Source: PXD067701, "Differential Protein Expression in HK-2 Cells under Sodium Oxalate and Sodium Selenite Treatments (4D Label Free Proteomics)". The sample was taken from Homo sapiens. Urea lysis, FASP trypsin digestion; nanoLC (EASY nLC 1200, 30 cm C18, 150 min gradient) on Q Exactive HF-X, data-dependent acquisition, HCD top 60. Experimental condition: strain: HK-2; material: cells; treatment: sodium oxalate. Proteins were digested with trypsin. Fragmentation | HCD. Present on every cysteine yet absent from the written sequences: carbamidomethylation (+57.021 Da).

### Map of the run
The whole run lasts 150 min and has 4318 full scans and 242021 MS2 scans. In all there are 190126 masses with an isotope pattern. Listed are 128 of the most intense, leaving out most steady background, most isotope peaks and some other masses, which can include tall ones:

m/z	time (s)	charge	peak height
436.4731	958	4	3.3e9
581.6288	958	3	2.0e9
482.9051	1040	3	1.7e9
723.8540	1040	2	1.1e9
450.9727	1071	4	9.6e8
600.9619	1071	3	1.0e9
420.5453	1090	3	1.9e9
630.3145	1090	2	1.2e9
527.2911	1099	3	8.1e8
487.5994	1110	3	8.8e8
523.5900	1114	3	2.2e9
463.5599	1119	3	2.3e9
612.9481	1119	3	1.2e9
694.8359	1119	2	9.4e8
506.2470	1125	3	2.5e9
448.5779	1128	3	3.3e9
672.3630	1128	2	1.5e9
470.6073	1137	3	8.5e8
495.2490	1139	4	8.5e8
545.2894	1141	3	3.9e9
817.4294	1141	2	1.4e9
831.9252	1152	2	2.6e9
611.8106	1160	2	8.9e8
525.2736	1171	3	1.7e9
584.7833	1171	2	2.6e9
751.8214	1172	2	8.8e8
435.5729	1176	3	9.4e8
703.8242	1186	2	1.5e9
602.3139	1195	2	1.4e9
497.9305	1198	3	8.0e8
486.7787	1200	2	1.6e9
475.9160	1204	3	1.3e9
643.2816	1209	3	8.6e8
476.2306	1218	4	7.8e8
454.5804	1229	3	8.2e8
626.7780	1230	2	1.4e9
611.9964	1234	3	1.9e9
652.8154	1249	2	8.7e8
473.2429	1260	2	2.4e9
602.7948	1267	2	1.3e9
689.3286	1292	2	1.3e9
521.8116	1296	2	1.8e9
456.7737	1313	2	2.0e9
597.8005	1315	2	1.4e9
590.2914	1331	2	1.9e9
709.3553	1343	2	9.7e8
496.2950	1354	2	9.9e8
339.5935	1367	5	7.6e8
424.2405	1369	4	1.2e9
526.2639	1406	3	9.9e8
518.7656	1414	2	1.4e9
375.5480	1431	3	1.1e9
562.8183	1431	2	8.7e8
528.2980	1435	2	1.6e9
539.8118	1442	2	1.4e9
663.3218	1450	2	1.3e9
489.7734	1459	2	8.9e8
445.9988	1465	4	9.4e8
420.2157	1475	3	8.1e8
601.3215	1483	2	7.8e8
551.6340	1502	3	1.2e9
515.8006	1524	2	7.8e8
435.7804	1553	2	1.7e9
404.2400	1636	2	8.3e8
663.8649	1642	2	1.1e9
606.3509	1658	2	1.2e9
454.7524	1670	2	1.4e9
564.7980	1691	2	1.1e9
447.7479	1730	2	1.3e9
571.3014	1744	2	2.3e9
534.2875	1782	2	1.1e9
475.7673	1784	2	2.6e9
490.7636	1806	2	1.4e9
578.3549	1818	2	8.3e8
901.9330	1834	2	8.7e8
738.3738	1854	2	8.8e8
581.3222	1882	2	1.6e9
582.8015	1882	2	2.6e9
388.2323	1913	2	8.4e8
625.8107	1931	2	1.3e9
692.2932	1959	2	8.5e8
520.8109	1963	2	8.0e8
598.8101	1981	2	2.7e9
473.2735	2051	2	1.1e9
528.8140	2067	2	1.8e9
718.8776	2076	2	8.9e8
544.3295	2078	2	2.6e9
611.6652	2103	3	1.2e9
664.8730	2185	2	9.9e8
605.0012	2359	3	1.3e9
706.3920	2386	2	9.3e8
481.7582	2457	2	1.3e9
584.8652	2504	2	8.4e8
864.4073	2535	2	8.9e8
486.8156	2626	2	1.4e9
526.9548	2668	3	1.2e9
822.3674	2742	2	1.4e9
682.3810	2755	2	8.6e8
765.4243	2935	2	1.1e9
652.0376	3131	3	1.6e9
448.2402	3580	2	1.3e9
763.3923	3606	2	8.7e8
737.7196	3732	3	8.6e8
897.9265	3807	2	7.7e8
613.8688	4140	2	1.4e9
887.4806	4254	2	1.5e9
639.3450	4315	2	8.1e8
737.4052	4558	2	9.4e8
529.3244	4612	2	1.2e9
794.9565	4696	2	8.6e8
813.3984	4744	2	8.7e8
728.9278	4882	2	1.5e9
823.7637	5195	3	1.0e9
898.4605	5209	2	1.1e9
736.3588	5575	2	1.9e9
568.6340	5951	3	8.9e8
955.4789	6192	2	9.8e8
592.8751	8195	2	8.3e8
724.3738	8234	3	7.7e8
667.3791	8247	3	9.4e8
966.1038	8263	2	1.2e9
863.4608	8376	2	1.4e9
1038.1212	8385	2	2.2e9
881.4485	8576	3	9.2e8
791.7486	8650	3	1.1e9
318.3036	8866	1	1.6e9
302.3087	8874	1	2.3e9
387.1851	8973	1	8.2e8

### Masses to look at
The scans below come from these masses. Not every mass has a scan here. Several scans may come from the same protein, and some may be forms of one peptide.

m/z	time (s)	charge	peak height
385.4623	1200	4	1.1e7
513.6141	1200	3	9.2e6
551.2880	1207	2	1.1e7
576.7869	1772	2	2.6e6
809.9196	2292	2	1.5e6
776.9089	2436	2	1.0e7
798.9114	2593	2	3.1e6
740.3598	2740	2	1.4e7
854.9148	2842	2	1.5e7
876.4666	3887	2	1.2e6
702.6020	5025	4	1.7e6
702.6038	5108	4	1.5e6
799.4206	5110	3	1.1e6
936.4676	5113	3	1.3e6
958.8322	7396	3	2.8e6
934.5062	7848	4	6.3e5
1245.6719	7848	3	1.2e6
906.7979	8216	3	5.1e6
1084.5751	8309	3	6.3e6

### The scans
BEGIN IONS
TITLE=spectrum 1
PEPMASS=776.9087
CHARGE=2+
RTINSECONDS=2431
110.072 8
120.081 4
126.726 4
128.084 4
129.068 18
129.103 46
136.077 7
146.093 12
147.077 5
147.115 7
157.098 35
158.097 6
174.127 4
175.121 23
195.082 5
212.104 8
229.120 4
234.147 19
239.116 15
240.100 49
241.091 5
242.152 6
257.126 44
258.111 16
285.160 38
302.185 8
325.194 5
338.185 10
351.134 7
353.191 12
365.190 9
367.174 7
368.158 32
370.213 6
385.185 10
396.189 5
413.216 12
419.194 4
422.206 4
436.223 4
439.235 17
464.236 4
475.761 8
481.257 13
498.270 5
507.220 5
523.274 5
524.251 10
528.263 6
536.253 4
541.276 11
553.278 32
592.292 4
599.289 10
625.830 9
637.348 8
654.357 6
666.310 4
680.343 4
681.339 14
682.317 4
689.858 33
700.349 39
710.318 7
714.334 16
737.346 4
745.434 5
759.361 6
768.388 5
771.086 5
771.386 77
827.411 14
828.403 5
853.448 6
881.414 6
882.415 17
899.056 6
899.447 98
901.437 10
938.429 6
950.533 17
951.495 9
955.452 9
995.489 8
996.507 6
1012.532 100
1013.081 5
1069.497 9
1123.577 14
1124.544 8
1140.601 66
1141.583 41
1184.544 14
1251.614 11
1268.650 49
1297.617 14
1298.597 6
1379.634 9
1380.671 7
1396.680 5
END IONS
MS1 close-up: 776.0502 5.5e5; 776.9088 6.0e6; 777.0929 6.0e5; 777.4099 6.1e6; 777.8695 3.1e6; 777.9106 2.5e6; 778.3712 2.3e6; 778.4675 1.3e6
What each peak is: 120.08 imm. F; 129.10 a2; 136.08 imm. Y; 157.10 b2; 158.10 y1-NH3; 175.12 y1; 242.15 int(QL); 257.13 int(QQ); 285.16 b3; 338.19 y2; 370.21 int(QQL); 385.19 int(QQQ); 396.19 b4-NH3; 413.22 b4; 422.21 y3-NH3; 439.24 y3; 498.27 int(QQQL); 523.27 b5-H2O; 524.25 b5-NH3; 536.25 y4-NH3; 541.28 b5; 553.28 y4; 625.83 y10-H2O++; 654.36 b6; 689.86 y11-H2O++; 700.35 y5; 768.39 p-NH3++; 771.39 y6; 882.42 y7-NH3; 899.45 y7; 1012.53 y8; 1140.60 y9; 1251.61 y10-NH3; 1268.65 y10
Sequences that fit:
* GVQQQLQAFNTYR (confident, 99%)
From: Spectrin beta chain, non-erythrocytic 1 (SPTBN1, Q01082)

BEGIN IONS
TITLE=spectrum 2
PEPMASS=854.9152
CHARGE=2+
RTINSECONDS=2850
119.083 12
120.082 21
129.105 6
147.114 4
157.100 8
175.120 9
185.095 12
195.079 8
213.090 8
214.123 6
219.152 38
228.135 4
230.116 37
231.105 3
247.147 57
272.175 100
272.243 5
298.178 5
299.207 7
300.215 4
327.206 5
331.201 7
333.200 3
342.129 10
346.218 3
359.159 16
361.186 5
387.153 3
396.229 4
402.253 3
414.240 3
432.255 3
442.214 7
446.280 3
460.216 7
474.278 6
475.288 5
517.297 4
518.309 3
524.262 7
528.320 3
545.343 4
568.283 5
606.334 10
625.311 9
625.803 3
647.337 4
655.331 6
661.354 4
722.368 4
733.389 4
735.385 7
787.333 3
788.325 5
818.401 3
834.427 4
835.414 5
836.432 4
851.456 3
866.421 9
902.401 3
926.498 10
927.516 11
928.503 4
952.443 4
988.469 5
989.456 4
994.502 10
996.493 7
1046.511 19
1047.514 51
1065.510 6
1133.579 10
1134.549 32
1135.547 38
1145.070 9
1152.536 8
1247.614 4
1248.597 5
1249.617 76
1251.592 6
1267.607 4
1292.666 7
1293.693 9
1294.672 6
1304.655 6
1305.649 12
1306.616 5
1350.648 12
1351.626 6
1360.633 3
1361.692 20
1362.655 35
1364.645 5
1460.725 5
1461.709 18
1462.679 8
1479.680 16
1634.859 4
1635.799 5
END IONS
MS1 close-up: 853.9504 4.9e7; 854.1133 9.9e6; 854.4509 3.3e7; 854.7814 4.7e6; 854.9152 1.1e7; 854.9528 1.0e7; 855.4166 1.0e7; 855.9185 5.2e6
What each peak is: 120.08 imm. F; 175.12 y1; 213.09 b2-NH3; 230.12 b2; 342.13 b3-NH3; 359.16 b3; 402.25 y3; 460.22 b4; 524.26 y9-H2O++; 606.33 y5; 625.31 y11++; 735.39 y6; 866.42 y7; 994.50 y8; 1047.51 y9-H2O; 1065.51 y9; 1134.55 y10-H2O; 1135.55 y10-NH3; 1152.54 y10; 1249.62 y11; 1350.65 y12; 1461.71 y13-H2O; 1462.68 y13-NH3; 1479.68 y13
Sequences that fit:
* TQETPSAQMEGFLNR (confident, 99%)
From: Spectrin beta chain, non-erythrocytic 1 (SPTBN1, Q01082)

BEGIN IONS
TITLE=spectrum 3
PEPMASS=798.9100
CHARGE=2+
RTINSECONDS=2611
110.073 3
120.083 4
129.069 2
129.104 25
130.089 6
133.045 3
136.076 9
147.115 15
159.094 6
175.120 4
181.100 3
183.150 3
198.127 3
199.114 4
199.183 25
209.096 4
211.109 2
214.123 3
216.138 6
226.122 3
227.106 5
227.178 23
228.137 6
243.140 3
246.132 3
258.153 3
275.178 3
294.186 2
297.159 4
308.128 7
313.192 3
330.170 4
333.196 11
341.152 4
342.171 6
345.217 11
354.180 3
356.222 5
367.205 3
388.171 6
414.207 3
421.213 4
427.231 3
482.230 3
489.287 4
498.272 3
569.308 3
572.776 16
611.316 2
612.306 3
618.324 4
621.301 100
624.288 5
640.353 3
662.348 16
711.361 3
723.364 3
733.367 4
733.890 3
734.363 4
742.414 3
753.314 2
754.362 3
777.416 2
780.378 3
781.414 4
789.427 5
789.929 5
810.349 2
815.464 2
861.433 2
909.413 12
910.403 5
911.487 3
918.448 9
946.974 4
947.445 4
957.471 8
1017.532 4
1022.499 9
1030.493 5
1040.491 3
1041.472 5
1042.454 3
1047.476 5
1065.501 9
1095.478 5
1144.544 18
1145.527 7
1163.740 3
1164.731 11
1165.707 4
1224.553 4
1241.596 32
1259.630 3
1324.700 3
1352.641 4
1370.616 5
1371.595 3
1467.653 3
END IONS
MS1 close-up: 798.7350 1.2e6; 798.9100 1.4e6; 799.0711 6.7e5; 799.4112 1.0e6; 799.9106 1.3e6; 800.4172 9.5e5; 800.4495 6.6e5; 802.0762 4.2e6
What each peak is: 129.10 y1-H2O; 130.09 y1-NH3; 147.12 y1; 159.09 imm. W; 199.18 a2; 209.10 int(EP-H2O); 227.11 int(EP); 227.18 b2; 333.20 y2; 356.22 b3; 489.29 y4; 572.78 y10++; 612.31 y11-H2O++; 618.32 y5; 621.30 y11++; 733.37 y6; 861.43 y7; 918.45 y8; 1047.48 y9; 1144.54 y10; 1224.55 y11-NH3; 1241.60 y11; 1352.64 y12-H2O
Sequences that fit:
* ILEPPEGQDEGVWK (confident, 99%)
From: MOB-like protein phocein (MOB4, Q9Y3A3)

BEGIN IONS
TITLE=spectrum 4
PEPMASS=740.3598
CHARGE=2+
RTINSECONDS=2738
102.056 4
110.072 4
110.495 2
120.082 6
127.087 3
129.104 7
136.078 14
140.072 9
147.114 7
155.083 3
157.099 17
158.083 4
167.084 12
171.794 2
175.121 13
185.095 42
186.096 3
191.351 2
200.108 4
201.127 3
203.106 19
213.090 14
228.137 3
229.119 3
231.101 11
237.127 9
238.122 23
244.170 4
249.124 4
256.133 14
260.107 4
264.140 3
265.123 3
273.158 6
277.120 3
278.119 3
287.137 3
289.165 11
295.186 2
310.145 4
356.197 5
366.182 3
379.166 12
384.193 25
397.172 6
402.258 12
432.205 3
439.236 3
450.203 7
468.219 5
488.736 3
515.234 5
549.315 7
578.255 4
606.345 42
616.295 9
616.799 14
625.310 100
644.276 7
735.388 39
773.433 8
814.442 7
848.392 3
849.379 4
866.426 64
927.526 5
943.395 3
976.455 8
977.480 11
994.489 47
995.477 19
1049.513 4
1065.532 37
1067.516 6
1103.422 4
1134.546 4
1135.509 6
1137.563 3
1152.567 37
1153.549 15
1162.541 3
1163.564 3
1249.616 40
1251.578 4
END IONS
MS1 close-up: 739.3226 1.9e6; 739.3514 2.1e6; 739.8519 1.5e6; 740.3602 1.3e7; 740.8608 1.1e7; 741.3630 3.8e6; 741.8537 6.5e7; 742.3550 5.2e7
Against scan 2, the neutral mass is about 229.11 Da lighter. The peaks in common include scan 2's y1, y5, y6, y7, y8, y9, y11 and y11++. Shifted by that mass: that scan's b4 to 231.10 (b2 here).
What each peak is: 102.06 a1; 120.08 imm. F; 157.10 int(PS-CO); 167.08 int(PS-H2O); 175.12 y1; 185.10 int(PS); 186.10 int(PS) isotope; 203.11 a2; 213.09 b2-H2O; 228.14 int(LN); 231.10 b2; 238.12 int(PSA-H2O); 256.13 int(PSA); 287.14 int(SAQ); 289.17 y2; 310.15 b3-H2O; 384.19 int(PSAQ); 397.17 b4-H2O; 468.22 b5-H2O; 488.74 y8-H2O++; 515.23 int(PSAQM); 549.32 y4; 606.35 y5; 616.30 y11-H2O++; 616.80 y11-NH3++; 625.31 y11++; 644.28 int(PSAQME); 735.39 y6; 866.43 y7; 994.49 y8; 1065.53 y9; 1134.55 y10-H2O; 1152.57 y10; 1249.62 y11
Sequences that fit:
* ETPSAQMEGFLNR (confident, 99%)
From: Spectrin beta chain, non-erythrocytic 1 (SPTBN1, Q01082)

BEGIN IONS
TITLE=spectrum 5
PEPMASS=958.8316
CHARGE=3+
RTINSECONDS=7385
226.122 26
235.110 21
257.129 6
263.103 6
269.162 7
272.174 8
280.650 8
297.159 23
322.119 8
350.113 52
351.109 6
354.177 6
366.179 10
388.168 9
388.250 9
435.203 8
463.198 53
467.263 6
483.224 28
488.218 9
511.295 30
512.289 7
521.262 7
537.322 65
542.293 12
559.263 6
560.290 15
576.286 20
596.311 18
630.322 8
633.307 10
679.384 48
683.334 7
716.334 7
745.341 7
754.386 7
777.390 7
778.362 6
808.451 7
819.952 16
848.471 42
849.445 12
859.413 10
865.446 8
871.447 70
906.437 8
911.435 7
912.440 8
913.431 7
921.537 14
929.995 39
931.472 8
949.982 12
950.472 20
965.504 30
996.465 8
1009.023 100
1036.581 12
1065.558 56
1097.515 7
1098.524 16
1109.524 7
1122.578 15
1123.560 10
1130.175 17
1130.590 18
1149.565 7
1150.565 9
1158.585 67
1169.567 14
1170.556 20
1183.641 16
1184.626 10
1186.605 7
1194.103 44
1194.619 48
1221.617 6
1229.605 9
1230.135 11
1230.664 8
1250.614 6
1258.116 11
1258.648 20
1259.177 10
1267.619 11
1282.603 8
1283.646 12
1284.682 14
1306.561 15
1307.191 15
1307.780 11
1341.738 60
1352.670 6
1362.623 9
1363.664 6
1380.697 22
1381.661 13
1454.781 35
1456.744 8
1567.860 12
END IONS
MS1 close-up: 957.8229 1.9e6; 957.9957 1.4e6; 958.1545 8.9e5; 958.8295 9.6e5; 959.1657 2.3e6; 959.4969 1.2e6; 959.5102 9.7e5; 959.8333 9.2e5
What each peak is: 235.11 a2; 263.10 b2; 280.65 y5++; 297.16 int(PGAA); 354.18 int(PGAAG); 488.22 b5; 560.29 y5; 819.95 y16++; 848.47 y17++; 871.45 y27+++; 930.00 y18++; 965.50 y19++; 1009.02 y20++; 1065.56 y21++; 1158.59 y23++; 1194.10 y24++
Sequences that fit:
* DFPGAAGEISAYGPGLVSIAVVQDGDGRR (probable, 90%)
From: Band 4.1-like protein 2 (EPB41L2, O43491)

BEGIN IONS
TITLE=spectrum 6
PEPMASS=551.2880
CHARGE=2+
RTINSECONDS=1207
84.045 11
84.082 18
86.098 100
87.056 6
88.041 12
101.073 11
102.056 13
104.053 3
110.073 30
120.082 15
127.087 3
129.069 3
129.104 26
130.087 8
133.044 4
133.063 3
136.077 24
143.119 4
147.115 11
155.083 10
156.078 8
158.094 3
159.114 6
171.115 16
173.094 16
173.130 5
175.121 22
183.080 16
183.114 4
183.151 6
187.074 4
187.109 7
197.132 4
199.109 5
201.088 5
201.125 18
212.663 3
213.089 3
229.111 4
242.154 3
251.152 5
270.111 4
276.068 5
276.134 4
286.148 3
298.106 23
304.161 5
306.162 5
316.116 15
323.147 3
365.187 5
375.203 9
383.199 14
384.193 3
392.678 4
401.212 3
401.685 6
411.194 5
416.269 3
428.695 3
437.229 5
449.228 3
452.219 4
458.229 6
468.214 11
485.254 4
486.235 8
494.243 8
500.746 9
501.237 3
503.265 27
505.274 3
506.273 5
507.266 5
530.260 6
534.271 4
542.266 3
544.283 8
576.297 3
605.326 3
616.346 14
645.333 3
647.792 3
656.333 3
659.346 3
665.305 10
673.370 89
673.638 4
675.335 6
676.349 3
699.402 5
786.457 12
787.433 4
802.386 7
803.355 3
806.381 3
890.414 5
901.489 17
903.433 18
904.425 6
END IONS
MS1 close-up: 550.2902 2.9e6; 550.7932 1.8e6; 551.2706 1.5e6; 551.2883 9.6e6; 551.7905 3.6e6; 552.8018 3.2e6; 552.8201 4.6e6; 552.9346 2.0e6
What each peak is: 84.05 imm. E-H2O; 86.10 imm. L/I; 88.04 imm. D; 101.07 imm. Q; 102.06 a1; 143.12 int(IG-CO); 158.09 y1-NH3; 171.12 int(IG); 173.09 a2; 175.12 y1; 183.08 b2-H2O; 187.07 int(AD); 201.09 b2; 242.15 int(IQ); 286.15 y2-H2O; 298.11 b3-H2O; 304.16 y2; 316.12 b3; 375.20 y3; 411.19 b4-H2O; 468.21 b5-H2O; 485.25 y4-H2O; 486.24 y4-NH3; 503.27 y4; 616.35 y5; 656.33 y6-NH3; 673.37 y6; 786.46 y7; 901.49 y8
Sequences that fit:
* EADIGIQAER (confident, 99%)
From: Spectrin beta chain, non-erythrocytic 1 (SPTBN1, Q01082)

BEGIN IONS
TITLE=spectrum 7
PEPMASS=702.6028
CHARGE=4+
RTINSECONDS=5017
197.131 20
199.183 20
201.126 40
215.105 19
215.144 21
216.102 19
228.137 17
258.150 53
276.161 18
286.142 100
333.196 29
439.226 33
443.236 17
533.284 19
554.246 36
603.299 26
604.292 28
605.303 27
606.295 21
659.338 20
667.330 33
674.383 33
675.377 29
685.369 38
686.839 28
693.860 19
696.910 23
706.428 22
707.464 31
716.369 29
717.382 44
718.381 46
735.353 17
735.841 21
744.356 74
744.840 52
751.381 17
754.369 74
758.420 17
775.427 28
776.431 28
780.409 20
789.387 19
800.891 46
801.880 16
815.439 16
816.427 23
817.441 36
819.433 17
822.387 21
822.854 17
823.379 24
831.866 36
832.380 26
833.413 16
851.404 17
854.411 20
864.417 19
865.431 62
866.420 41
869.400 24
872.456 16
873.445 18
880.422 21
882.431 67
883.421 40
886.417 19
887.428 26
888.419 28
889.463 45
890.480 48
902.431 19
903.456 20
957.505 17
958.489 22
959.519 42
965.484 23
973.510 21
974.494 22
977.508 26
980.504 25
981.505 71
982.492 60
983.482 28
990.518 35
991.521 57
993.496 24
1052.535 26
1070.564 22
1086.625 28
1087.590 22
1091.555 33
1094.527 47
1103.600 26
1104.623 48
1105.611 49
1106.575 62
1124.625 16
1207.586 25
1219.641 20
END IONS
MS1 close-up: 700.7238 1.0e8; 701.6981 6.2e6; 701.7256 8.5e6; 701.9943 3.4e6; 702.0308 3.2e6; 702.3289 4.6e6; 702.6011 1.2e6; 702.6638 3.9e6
What each peak is: 215.11 b2; 333.20 y2; 533.28 y4; 604.29 b11++; 606.30 y11-NH3++; 686.84 y13++; 735.35 y14-H2O++; 735.84 y14-NH3++; 744.36 y14++; 800.89 y15++; 833.41 b8-NH3; 872.46 y8-NH3; 889.46 y8; 902.43 b17++; 903.46 y25+++; 965.48 b9; 1091.56 y10; 1094.53 b10; 1207.59 b11
Sequences that fit:
* VDTVNHLADELIN[Deamidated]SGHSDAATIAEWK (possible, 55%)
* something unlisted (possible, 45%)
From: Spectrin beta chain, non-erythrocytic 1 (SPTBN1, Q01082), if the peptide is right

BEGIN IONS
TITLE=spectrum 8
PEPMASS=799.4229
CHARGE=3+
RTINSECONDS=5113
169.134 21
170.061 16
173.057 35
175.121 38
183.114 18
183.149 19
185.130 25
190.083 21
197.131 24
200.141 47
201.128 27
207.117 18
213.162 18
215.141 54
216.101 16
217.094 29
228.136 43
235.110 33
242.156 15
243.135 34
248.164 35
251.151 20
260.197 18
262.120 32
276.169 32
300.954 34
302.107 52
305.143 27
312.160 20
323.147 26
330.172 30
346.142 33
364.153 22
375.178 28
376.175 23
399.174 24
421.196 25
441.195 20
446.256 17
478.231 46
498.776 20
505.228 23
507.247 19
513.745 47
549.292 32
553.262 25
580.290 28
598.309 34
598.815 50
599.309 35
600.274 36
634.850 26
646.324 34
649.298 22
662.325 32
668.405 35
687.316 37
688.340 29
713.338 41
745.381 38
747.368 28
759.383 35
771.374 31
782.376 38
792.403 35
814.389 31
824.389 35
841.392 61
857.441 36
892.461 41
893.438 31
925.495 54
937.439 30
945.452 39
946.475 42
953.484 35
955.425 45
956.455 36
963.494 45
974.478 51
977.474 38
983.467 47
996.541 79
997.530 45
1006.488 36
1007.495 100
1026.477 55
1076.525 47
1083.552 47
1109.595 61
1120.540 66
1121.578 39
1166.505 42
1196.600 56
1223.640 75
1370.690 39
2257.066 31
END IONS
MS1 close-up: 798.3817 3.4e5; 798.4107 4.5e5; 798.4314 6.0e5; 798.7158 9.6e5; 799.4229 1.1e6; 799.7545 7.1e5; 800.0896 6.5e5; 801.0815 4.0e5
What each peak is: 248.16 y2; 323.15 b3; 421.20 b7++; 478.23 b8++; 498.78 y9++; 505.23 b9-NH3++; 513.75 b9++; 668.41 y6; 713.34 b6; 841.39 b7; 925.50 y8; 937.44 b8-H2O; 955.43 b8; 996.54 y9; 1026.48 b9
Sequences that fit:
* NAHYNLQNAFNLAEQHLGLTK (likely, 75%)
* something unlisted (unlikely, 25%)
From: Spectrin beta chain, non-erythrocytic 1 (SPTBN1, Q01082), if the peptide is right

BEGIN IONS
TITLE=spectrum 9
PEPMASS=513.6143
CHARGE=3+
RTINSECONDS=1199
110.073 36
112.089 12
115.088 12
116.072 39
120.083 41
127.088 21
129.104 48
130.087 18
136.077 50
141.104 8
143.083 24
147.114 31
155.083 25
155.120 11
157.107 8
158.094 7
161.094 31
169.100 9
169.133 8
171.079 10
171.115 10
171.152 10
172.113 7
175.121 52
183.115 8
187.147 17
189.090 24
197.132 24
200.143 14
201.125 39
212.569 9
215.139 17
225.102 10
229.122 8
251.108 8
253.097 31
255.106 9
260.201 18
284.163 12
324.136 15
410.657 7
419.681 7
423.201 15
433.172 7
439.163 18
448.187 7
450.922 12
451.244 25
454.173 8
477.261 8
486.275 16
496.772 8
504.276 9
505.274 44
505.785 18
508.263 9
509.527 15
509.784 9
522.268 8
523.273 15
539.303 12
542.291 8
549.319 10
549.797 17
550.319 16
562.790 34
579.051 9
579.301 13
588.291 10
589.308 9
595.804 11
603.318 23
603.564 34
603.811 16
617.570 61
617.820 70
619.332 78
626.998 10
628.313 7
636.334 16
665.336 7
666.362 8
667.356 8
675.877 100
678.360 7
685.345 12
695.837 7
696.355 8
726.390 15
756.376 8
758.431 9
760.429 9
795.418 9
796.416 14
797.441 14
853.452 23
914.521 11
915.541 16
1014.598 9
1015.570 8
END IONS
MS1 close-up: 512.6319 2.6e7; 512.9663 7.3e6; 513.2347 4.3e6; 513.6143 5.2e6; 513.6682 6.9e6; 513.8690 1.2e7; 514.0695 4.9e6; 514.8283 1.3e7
What each peak is: 110.07 imm. H; 112.09 imm. R-NH3; 120.08 imm. F; 158.09 y1-NH3; 161.09 a2; 171.08 b2-H2O; 175.12 y1; 189.09 b2; 284.16 b3-H2O; 450.92 y11+++; 505.27 y8++; 562.79 y9++; 588.29 y4; 619.33 y10++; 667.36 y11-NH3++; 675.88 y11++; 685.35 y5; 726.39 y12++; 756.38 y6; 853.45 y7
Sequences that fit:
* STLIDRPAPHFER (confident, 99%)
From: Band 4.1-like protein 2 (EPB41L2, O43491)

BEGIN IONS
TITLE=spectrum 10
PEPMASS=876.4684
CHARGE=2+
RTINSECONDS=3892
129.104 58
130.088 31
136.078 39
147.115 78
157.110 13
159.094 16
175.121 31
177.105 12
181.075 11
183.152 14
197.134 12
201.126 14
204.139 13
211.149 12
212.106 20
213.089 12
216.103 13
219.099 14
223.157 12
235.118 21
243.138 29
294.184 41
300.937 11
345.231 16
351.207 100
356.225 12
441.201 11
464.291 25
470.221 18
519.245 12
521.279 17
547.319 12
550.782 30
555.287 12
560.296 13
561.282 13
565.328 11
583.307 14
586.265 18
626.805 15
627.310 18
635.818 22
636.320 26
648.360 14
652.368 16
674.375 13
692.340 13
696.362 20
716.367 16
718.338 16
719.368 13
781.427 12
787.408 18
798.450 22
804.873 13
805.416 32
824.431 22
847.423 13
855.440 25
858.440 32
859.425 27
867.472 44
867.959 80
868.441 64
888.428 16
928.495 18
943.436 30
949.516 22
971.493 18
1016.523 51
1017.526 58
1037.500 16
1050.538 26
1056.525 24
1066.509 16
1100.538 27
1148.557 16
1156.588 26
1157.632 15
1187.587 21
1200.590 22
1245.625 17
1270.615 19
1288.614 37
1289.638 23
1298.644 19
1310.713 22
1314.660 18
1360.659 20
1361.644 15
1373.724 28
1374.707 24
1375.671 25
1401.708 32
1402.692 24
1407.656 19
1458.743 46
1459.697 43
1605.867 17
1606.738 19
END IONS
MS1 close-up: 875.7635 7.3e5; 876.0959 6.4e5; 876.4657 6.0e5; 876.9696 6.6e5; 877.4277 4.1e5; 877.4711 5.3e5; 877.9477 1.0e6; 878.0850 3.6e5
What each peak is: 129.10 y1-H2O; 130.09 y1-NH3; 147.12 y1; 294.18 y2; 351.21 y3; 464.29 y4; 547.32 y5-H2O; 550.78 b9++; 565.33 y5; 635.82 b11-H2O++; 636.32 b11-H2O++ isotope; 652.37 y6; 692.34 b12-H2O++; 696.36 b6; 781.43 y7; 824.43 b7; 867.96 p-NH3++; 928.50 y8; 971.49 b8; 1056.53 y9; 1100.54 b9; 1187.59 b10; 1270.62 b11-H2O; 1288.61 b11; 1298.64 y11; 1401.71 b12; 1458.74 b13
Sequences that fit:
* RPAELEQFESTIGFK (confident, 99%)
From: Band 4.1-like protein 2 (EPB41L2, O43491)

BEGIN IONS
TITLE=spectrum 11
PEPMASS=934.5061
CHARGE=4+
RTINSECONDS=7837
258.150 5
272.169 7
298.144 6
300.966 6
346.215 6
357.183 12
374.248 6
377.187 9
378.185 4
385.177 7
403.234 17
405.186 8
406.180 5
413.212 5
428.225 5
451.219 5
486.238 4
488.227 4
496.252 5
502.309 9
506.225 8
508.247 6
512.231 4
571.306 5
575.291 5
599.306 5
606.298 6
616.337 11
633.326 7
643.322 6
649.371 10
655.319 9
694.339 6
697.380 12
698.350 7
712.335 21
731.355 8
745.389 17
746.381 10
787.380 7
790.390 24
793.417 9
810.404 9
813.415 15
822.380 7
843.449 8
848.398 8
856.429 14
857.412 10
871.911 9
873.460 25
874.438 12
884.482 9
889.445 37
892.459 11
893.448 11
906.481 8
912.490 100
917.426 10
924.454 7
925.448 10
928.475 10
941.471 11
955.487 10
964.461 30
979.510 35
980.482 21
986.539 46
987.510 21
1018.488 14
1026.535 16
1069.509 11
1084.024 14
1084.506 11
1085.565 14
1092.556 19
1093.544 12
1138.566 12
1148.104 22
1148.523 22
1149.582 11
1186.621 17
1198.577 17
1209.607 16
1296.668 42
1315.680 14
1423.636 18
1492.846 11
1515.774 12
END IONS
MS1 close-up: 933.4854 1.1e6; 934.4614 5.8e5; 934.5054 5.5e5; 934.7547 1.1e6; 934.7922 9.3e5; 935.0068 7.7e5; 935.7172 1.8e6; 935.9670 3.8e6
What each peak is: 258.15 y2-NH3; 298.14 int(PEA); 346.22 y3; 385.18 int(PEAS); 403.23 y4; 428.23 y8-H2O++; 486.24 int(REEA); 502.31 y5; 599.31 y6-NH3; 616.34 y6; 745.39 y7; 813.42 b7; 856.43 y8-NH3; 873.46 y8; 912.49 b8; 986.54 y9; 1138.57 b10; 1186.62 y11; 1209.61 b11; 1296.67 b12; 1315.68 y12; 1515.77 y14
Sequences that fit:
* VVEREEAVPEASPVTQAGASVITVETVIQENVGAQK (probable, 90%)
From: Band 4.1-like protein 2 (EPB41L2, O43491)

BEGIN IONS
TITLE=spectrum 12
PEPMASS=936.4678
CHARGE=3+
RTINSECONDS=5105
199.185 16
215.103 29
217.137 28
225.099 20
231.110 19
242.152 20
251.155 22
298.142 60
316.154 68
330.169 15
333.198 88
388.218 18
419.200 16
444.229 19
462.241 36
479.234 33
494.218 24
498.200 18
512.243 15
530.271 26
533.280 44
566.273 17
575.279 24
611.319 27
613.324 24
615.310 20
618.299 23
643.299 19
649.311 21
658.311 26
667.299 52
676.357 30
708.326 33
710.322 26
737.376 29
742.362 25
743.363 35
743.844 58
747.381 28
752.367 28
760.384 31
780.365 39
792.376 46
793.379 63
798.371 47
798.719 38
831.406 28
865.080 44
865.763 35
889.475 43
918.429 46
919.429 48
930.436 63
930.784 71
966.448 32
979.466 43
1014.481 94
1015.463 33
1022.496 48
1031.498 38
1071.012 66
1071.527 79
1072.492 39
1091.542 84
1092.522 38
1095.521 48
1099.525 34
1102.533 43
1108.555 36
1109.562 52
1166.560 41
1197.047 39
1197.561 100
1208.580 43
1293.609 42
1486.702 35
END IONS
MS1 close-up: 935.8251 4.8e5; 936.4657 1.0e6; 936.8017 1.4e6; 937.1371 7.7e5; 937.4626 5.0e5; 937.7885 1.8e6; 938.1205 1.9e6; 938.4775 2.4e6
What each peak is: 215.10 b2; 298.14 b3-H2O; 316.15 b3; 333.20 y2; 444.23 y3-H2O; 462.24 y3; 512.24 b5-H2O; 533.28 y4; 667.30 b6; 743.84 y14++; 831.41 y23+++; 889.48 y8; 930.44 p-H2O+++; 930.78 p-NH3+++; 966.45 b9; 1014.48 y19++; 1071.01 y20++; 1072.49 b21-H2O++; 1091.54 y10; 1208.58 b11; 1486.70 y14
Sequences that fit:
* VDTVN[Deamidated]HLADELINSGHSDAATIAEWK (probable, 85%)
* something unlisted (unlikely, 15%)
From: Spectrin beta chain, non-erythrocytic 1 (SPTBN1, Q01082)

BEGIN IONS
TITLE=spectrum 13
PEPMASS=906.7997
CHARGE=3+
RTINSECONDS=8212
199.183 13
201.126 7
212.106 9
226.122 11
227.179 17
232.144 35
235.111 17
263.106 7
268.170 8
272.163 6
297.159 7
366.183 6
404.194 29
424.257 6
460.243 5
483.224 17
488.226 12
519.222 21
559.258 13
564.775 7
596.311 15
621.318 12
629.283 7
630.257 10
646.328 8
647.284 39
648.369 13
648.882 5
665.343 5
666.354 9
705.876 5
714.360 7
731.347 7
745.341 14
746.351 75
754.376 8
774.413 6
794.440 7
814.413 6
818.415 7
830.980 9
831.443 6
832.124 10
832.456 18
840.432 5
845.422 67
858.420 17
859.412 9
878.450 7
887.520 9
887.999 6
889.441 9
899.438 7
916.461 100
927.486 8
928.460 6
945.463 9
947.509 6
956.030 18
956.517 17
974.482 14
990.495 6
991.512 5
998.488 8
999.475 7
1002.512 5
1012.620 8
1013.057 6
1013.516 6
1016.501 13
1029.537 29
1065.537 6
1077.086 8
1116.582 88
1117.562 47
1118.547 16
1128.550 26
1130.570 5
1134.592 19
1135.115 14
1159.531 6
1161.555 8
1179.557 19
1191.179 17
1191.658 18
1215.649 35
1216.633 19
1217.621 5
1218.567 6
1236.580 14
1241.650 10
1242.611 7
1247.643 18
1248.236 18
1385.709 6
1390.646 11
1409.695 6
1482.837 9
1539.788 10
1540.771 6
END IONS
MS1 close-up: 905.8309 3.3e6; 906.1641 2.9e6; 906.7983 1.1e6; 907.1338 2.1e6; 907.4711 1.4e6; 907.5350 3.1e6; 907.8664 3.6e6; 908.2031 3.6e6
Against scan 5, the neutral mass is about 156.10 Da lighter. Shared peaks include scan 5's b2 and b5. Moved by the same mass: that scan's y5 to 404.19 (y4 here).
What each peak is: 201.13 int(IS); 212.11 int(GPG); 226.12 int(PGA); 232.14 y2; 235.11 a2; 263.11 b2; 268.17 int(PGL); 272.16 int(ISA); 297.16 int(PGAA); 404.19 y4; 483.22 int(PGAAGE); 488.23 b5; 519.22 y5; 559.26 b6; 630.26 y6-NH3; 647.28 y6; 746.35 y7; 845.42 y8; 899.44 y9-NH3; 916.46 y9; 1029.54 y10; 1116.58 y11; 1179.56 b12; 1215.65 y12; 1218.57 b13-H2O; 1236.58 b13; 1390.65 b15
Sequences that fit:
* DFPGAAGEISAYGPGLVSIAVVQDGDGR (confident, 99%)
From: Band 4.1-like protein 2 (EPB41L2, O43491)

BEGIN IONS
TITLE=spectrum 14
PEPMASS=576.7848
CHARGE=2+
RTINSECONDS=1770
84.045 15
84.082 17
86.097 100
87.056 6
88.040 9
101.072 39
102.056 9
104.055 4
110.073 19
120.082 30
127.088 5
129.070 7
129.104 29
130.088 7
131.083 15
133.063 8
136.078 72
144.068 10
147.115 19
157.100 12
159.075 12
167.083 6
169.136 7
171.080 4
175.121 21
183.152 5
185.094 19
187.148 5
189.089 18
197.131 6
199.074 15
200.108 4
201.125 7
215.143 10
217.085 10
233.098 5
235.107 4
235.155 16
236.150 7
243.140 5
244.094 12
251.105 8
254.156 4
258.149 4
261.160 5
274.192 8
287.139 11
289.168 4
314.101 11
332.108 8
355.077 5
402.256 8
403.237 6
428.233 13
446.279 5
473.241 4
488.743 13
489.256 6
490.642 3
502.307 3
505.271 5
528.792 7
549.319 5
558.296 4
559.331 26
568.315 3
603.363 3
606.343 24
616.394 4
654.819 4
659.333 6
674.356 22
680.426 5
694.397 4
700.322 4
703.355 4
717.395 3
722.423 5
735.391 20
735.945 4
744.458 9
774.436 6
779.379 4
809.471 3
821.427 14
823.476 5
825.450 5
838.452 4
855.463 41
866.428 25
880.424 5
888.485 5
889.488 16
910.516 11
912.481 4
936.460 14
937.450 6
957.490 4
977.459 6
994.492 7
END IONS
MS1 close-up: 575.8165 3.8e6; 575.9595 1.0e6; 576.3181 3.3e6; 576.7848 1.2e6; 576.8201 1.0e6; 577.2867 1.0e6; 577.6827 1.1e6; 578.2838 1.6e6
Relative to scan 4, the neutral mass is about 327.15 Da lighter. Recurring here: that scan's y1, y2, y4, y5, y6, y7 and y8.
What each peak is: 84.05 imm. E-H2O; 86.10 imm. L/I; 87.06 imm. N; 101.07 imm. Q; 102.06 imm. E; 104.06 imm. M; 120.08 imm. F; 131.08 a2; 175.12 y1; 287.14 b3; 289.17 y2; 402.26 y3; 488.74 y8-H2O++; 549.32 y4; 606.34 y5; 735.39 y6; 866.43 y7; 977.46 y8-NH3; 994.49 y8
Sequences that fit:
* SAQMEGFLNR (probable, 95%)
From: Spectrin beta chain, non-erythrocytic 1 (SPTBN1, Q01082)

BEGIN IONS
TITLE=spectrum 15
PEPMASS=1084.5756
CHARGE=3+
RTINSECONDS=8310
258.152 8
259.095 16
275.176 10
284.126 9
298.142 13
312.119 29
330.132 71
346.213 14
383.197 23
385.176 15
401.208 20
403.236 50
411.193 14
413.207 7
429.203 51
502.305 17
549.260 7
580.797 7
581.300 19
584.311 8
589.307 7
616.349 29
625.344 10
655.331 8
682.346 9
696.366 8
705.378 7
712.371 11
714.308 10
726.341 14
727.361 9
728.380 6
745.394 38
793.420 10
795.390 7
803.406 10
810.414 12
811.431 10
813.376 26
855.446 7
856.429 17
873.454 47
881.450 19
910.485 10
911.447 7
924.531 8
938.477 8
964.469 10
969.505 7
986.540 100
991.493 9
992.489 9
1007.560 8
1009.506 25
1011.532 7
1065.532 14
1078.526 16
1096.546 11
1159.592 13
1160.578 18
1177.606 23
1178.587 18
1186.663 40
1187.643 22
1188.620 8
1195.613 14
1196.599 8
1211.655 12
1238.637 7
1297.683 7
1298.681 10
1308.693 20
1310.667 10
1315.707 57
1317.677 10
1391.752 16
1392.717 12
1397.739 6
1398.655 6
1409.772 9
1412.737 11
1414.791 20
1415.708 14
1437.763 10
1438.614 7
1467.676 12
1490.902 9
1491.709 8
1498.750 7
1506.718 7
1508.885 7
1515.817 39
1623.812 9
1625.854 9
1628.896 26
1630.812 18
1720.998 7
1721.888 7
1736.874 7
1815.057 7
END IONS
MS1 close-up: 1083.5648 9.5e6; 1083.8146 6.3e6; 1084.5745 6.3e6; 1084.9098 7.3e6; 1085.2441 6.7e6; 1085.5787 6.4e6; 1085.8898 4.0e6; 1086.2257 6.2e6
Compared with scan 11, the neutral mass is about 483.29 Da lighter. Recurring here: that scan's y3, y4, y5, y6, y7, y8, y9 and y12. Shifted by that mass: scan 11's b7 to 330.13 (b3 here), b8 to 429.20 (b4 here), b12 to 813.38 (b8 here).
What each peak is: 258.15 y2-NH3; 259.10 b2; 275.18 y2; 298.14 int(PEA); 312.12 b3-H2O; 330.13 b3; 346.21 y3; 385.18 int(PEAS); 401.21 a4; 403.24 y4; 411.19 b4-H2O; 429.20 b4; 502.31 y5; 581.30 int(PEASPV); 616.35 y6; 726.34 b7; 745.39 y7; 813.38 b8; 855.45 y8-H2O; 856.43 y8-NH3; 873.45 y8; 969.51 y9-NH3; 986.54 y9; 991.49 b10-H2O; 992.49 b10-H2O isotope; 1007.56 y20++; 1009.51 b10; 1186.66 y11; 1211.66 y24-NH3++; 1297.68 y12-H2O; 1298.68 y12-NH3; 1315.71 y12; 1397.74 y13-NH3; 1506.72 b16-H2O; 1515.82 y14; 1623.81 b17; 1628.90 y15; 1736.87 b18
Sequences that fit:
* EEAVPEASPVTQAGASVITVETVIQENVGAQK (confident, 99%)
From: Band 4.1-like protein 2 (EPB41L2, O43491)

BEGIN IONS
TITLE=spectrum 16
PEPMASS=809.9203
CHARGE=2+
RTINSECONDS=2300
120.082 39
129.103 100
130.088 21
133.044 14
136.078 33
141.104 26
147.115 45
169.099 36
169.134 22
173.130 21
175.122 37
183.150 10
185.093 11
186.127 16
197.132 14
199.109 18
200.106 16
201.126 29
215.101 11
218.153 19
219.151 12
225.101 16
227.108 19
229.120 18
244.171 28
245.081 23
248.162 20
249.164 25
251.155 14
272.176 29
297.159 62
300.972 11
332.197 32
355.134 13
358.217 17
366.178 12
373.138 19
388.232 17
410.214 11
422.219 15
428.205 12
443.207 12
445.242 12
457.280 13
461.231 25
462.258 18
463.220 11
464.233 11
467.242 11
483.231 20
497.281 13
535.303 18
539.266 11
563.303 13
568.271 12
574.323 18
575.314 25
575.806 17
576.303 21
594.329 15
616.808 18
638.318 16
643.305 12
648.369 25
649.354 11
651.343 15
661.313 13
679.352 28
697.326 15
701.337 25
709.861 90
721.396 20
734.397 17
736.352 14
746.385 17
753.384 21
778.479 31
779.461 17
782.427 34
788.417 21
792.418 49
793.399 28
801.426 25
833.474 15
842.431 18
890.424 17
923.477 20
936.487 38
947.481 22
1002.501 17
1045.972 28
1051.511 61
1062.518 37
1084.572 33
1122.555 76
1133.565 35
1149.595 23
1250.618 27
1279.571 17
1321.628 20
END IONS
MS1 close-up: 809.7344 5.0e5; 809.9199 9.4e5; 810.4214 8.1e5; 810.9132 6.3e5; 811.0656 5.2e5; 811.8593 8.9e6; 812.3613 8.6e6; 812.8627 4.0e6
What each peak is: 120.08 imm. F; 129.10 y1-H2O; 130.09 y1-NH3; 147.12 y1; 173.13 a2; 201.13 b2; 218.15 y2; 297.16 int(PAQ); 332.20 y3; 461.23 y4; 497.28 b5; 574.32 y5; 616.81 y11-H2O++; 701.34 y13-NH3++; 709.86 y13++; 721.40 y6; 753.38 y14++; 936.49 y8; 1051.51 y9; 1122.56 y10; 1250.62 y11; 1321.63 y12
Sequences that fit:
* LSPAQADSQFLENAK (confident, 99%)
From: Band 4.1-like protein 2 (EPB41L2, O43491)

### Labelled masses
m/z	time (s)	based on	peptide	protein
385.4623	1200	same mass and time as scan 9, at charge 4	STLIDRPAPHFER	EPB41L2
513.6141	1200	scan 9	STLIDRPAPHFER	EPB41L2
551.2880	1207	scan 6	EADIGIQAER	SPTBN1
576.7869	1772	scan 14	SAQMEGFLNR	SPTBN1
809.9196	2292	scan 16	LSPAQADSQFLENAK	EPB41L2
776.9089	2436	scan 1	GVQQQLQAFNTYR	SPTBN1
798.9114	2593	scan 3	ILEPPEGQDEGVWK	MOB4
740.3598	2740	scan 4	ETPSAQMEGFLNR	SPTBN1
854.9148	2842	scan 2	TQETPSAQMEGFLNR	SPTBN1
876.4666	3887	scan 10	RPAELEQFESTIGFK	EPB41L2
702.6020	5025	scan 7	VDTVNHLADELIN[Deamidated]SGHSDAATIAEWK (uncertain)	SPTBN1, if the peptide is right
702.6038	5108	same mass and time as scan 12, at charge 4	VDTVN[Deamidated]HLADELINSGHSDAATIAEWK	SPTBN1
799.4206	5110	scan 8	NAHYNLQNAFNLAEQHLGLTK (uncertain)	SPTBN1, if the peptide is right
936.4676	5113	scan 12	VDTVN[Deamidated]HLADELINSGHSDAATIAEWK	SPTBN1
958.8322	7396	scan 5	DFPGAAGEISAYGPGLVSIAVVQDGDGRR	EPB41L2
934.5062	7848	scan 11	VVEREEAVPEASPVTQAGASVITVETVIQENVGAQK	EPB41L2
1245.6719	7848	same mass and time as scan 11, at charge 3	VVEREEAVPEASPVTQAGASVITVETVIQENVGAQK	EPB41L2
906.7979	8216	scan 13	DFPGAAGEISAYGPGLVSIAVVQDGDGR	EPB41L2
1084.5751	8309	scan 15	EEAVPEASPVTQAGASVITVETVIQENVGAQK	EPB41L2

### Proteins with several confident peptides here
- Scans 1, 2, 4, 6, 12 and 14: 6 peptides of Spectrin beta chain, non-erythrocytic 1 (SPTBN1, Q01082). These scans cover residues 336-348, 574-583, 1755-1780 and 2192-2206 of its 2364 residues. Scans 7 and 8 may belong here too.
- Scans 5, 9, 10, 11, 13, 15 and 16: 7 peptides of Band 4.1-like protein 2 (EPB41L2, O43491). These scans cover residues 385-399, 460-474, 529-541, 566-594 and 787-822 of its 1005 residues.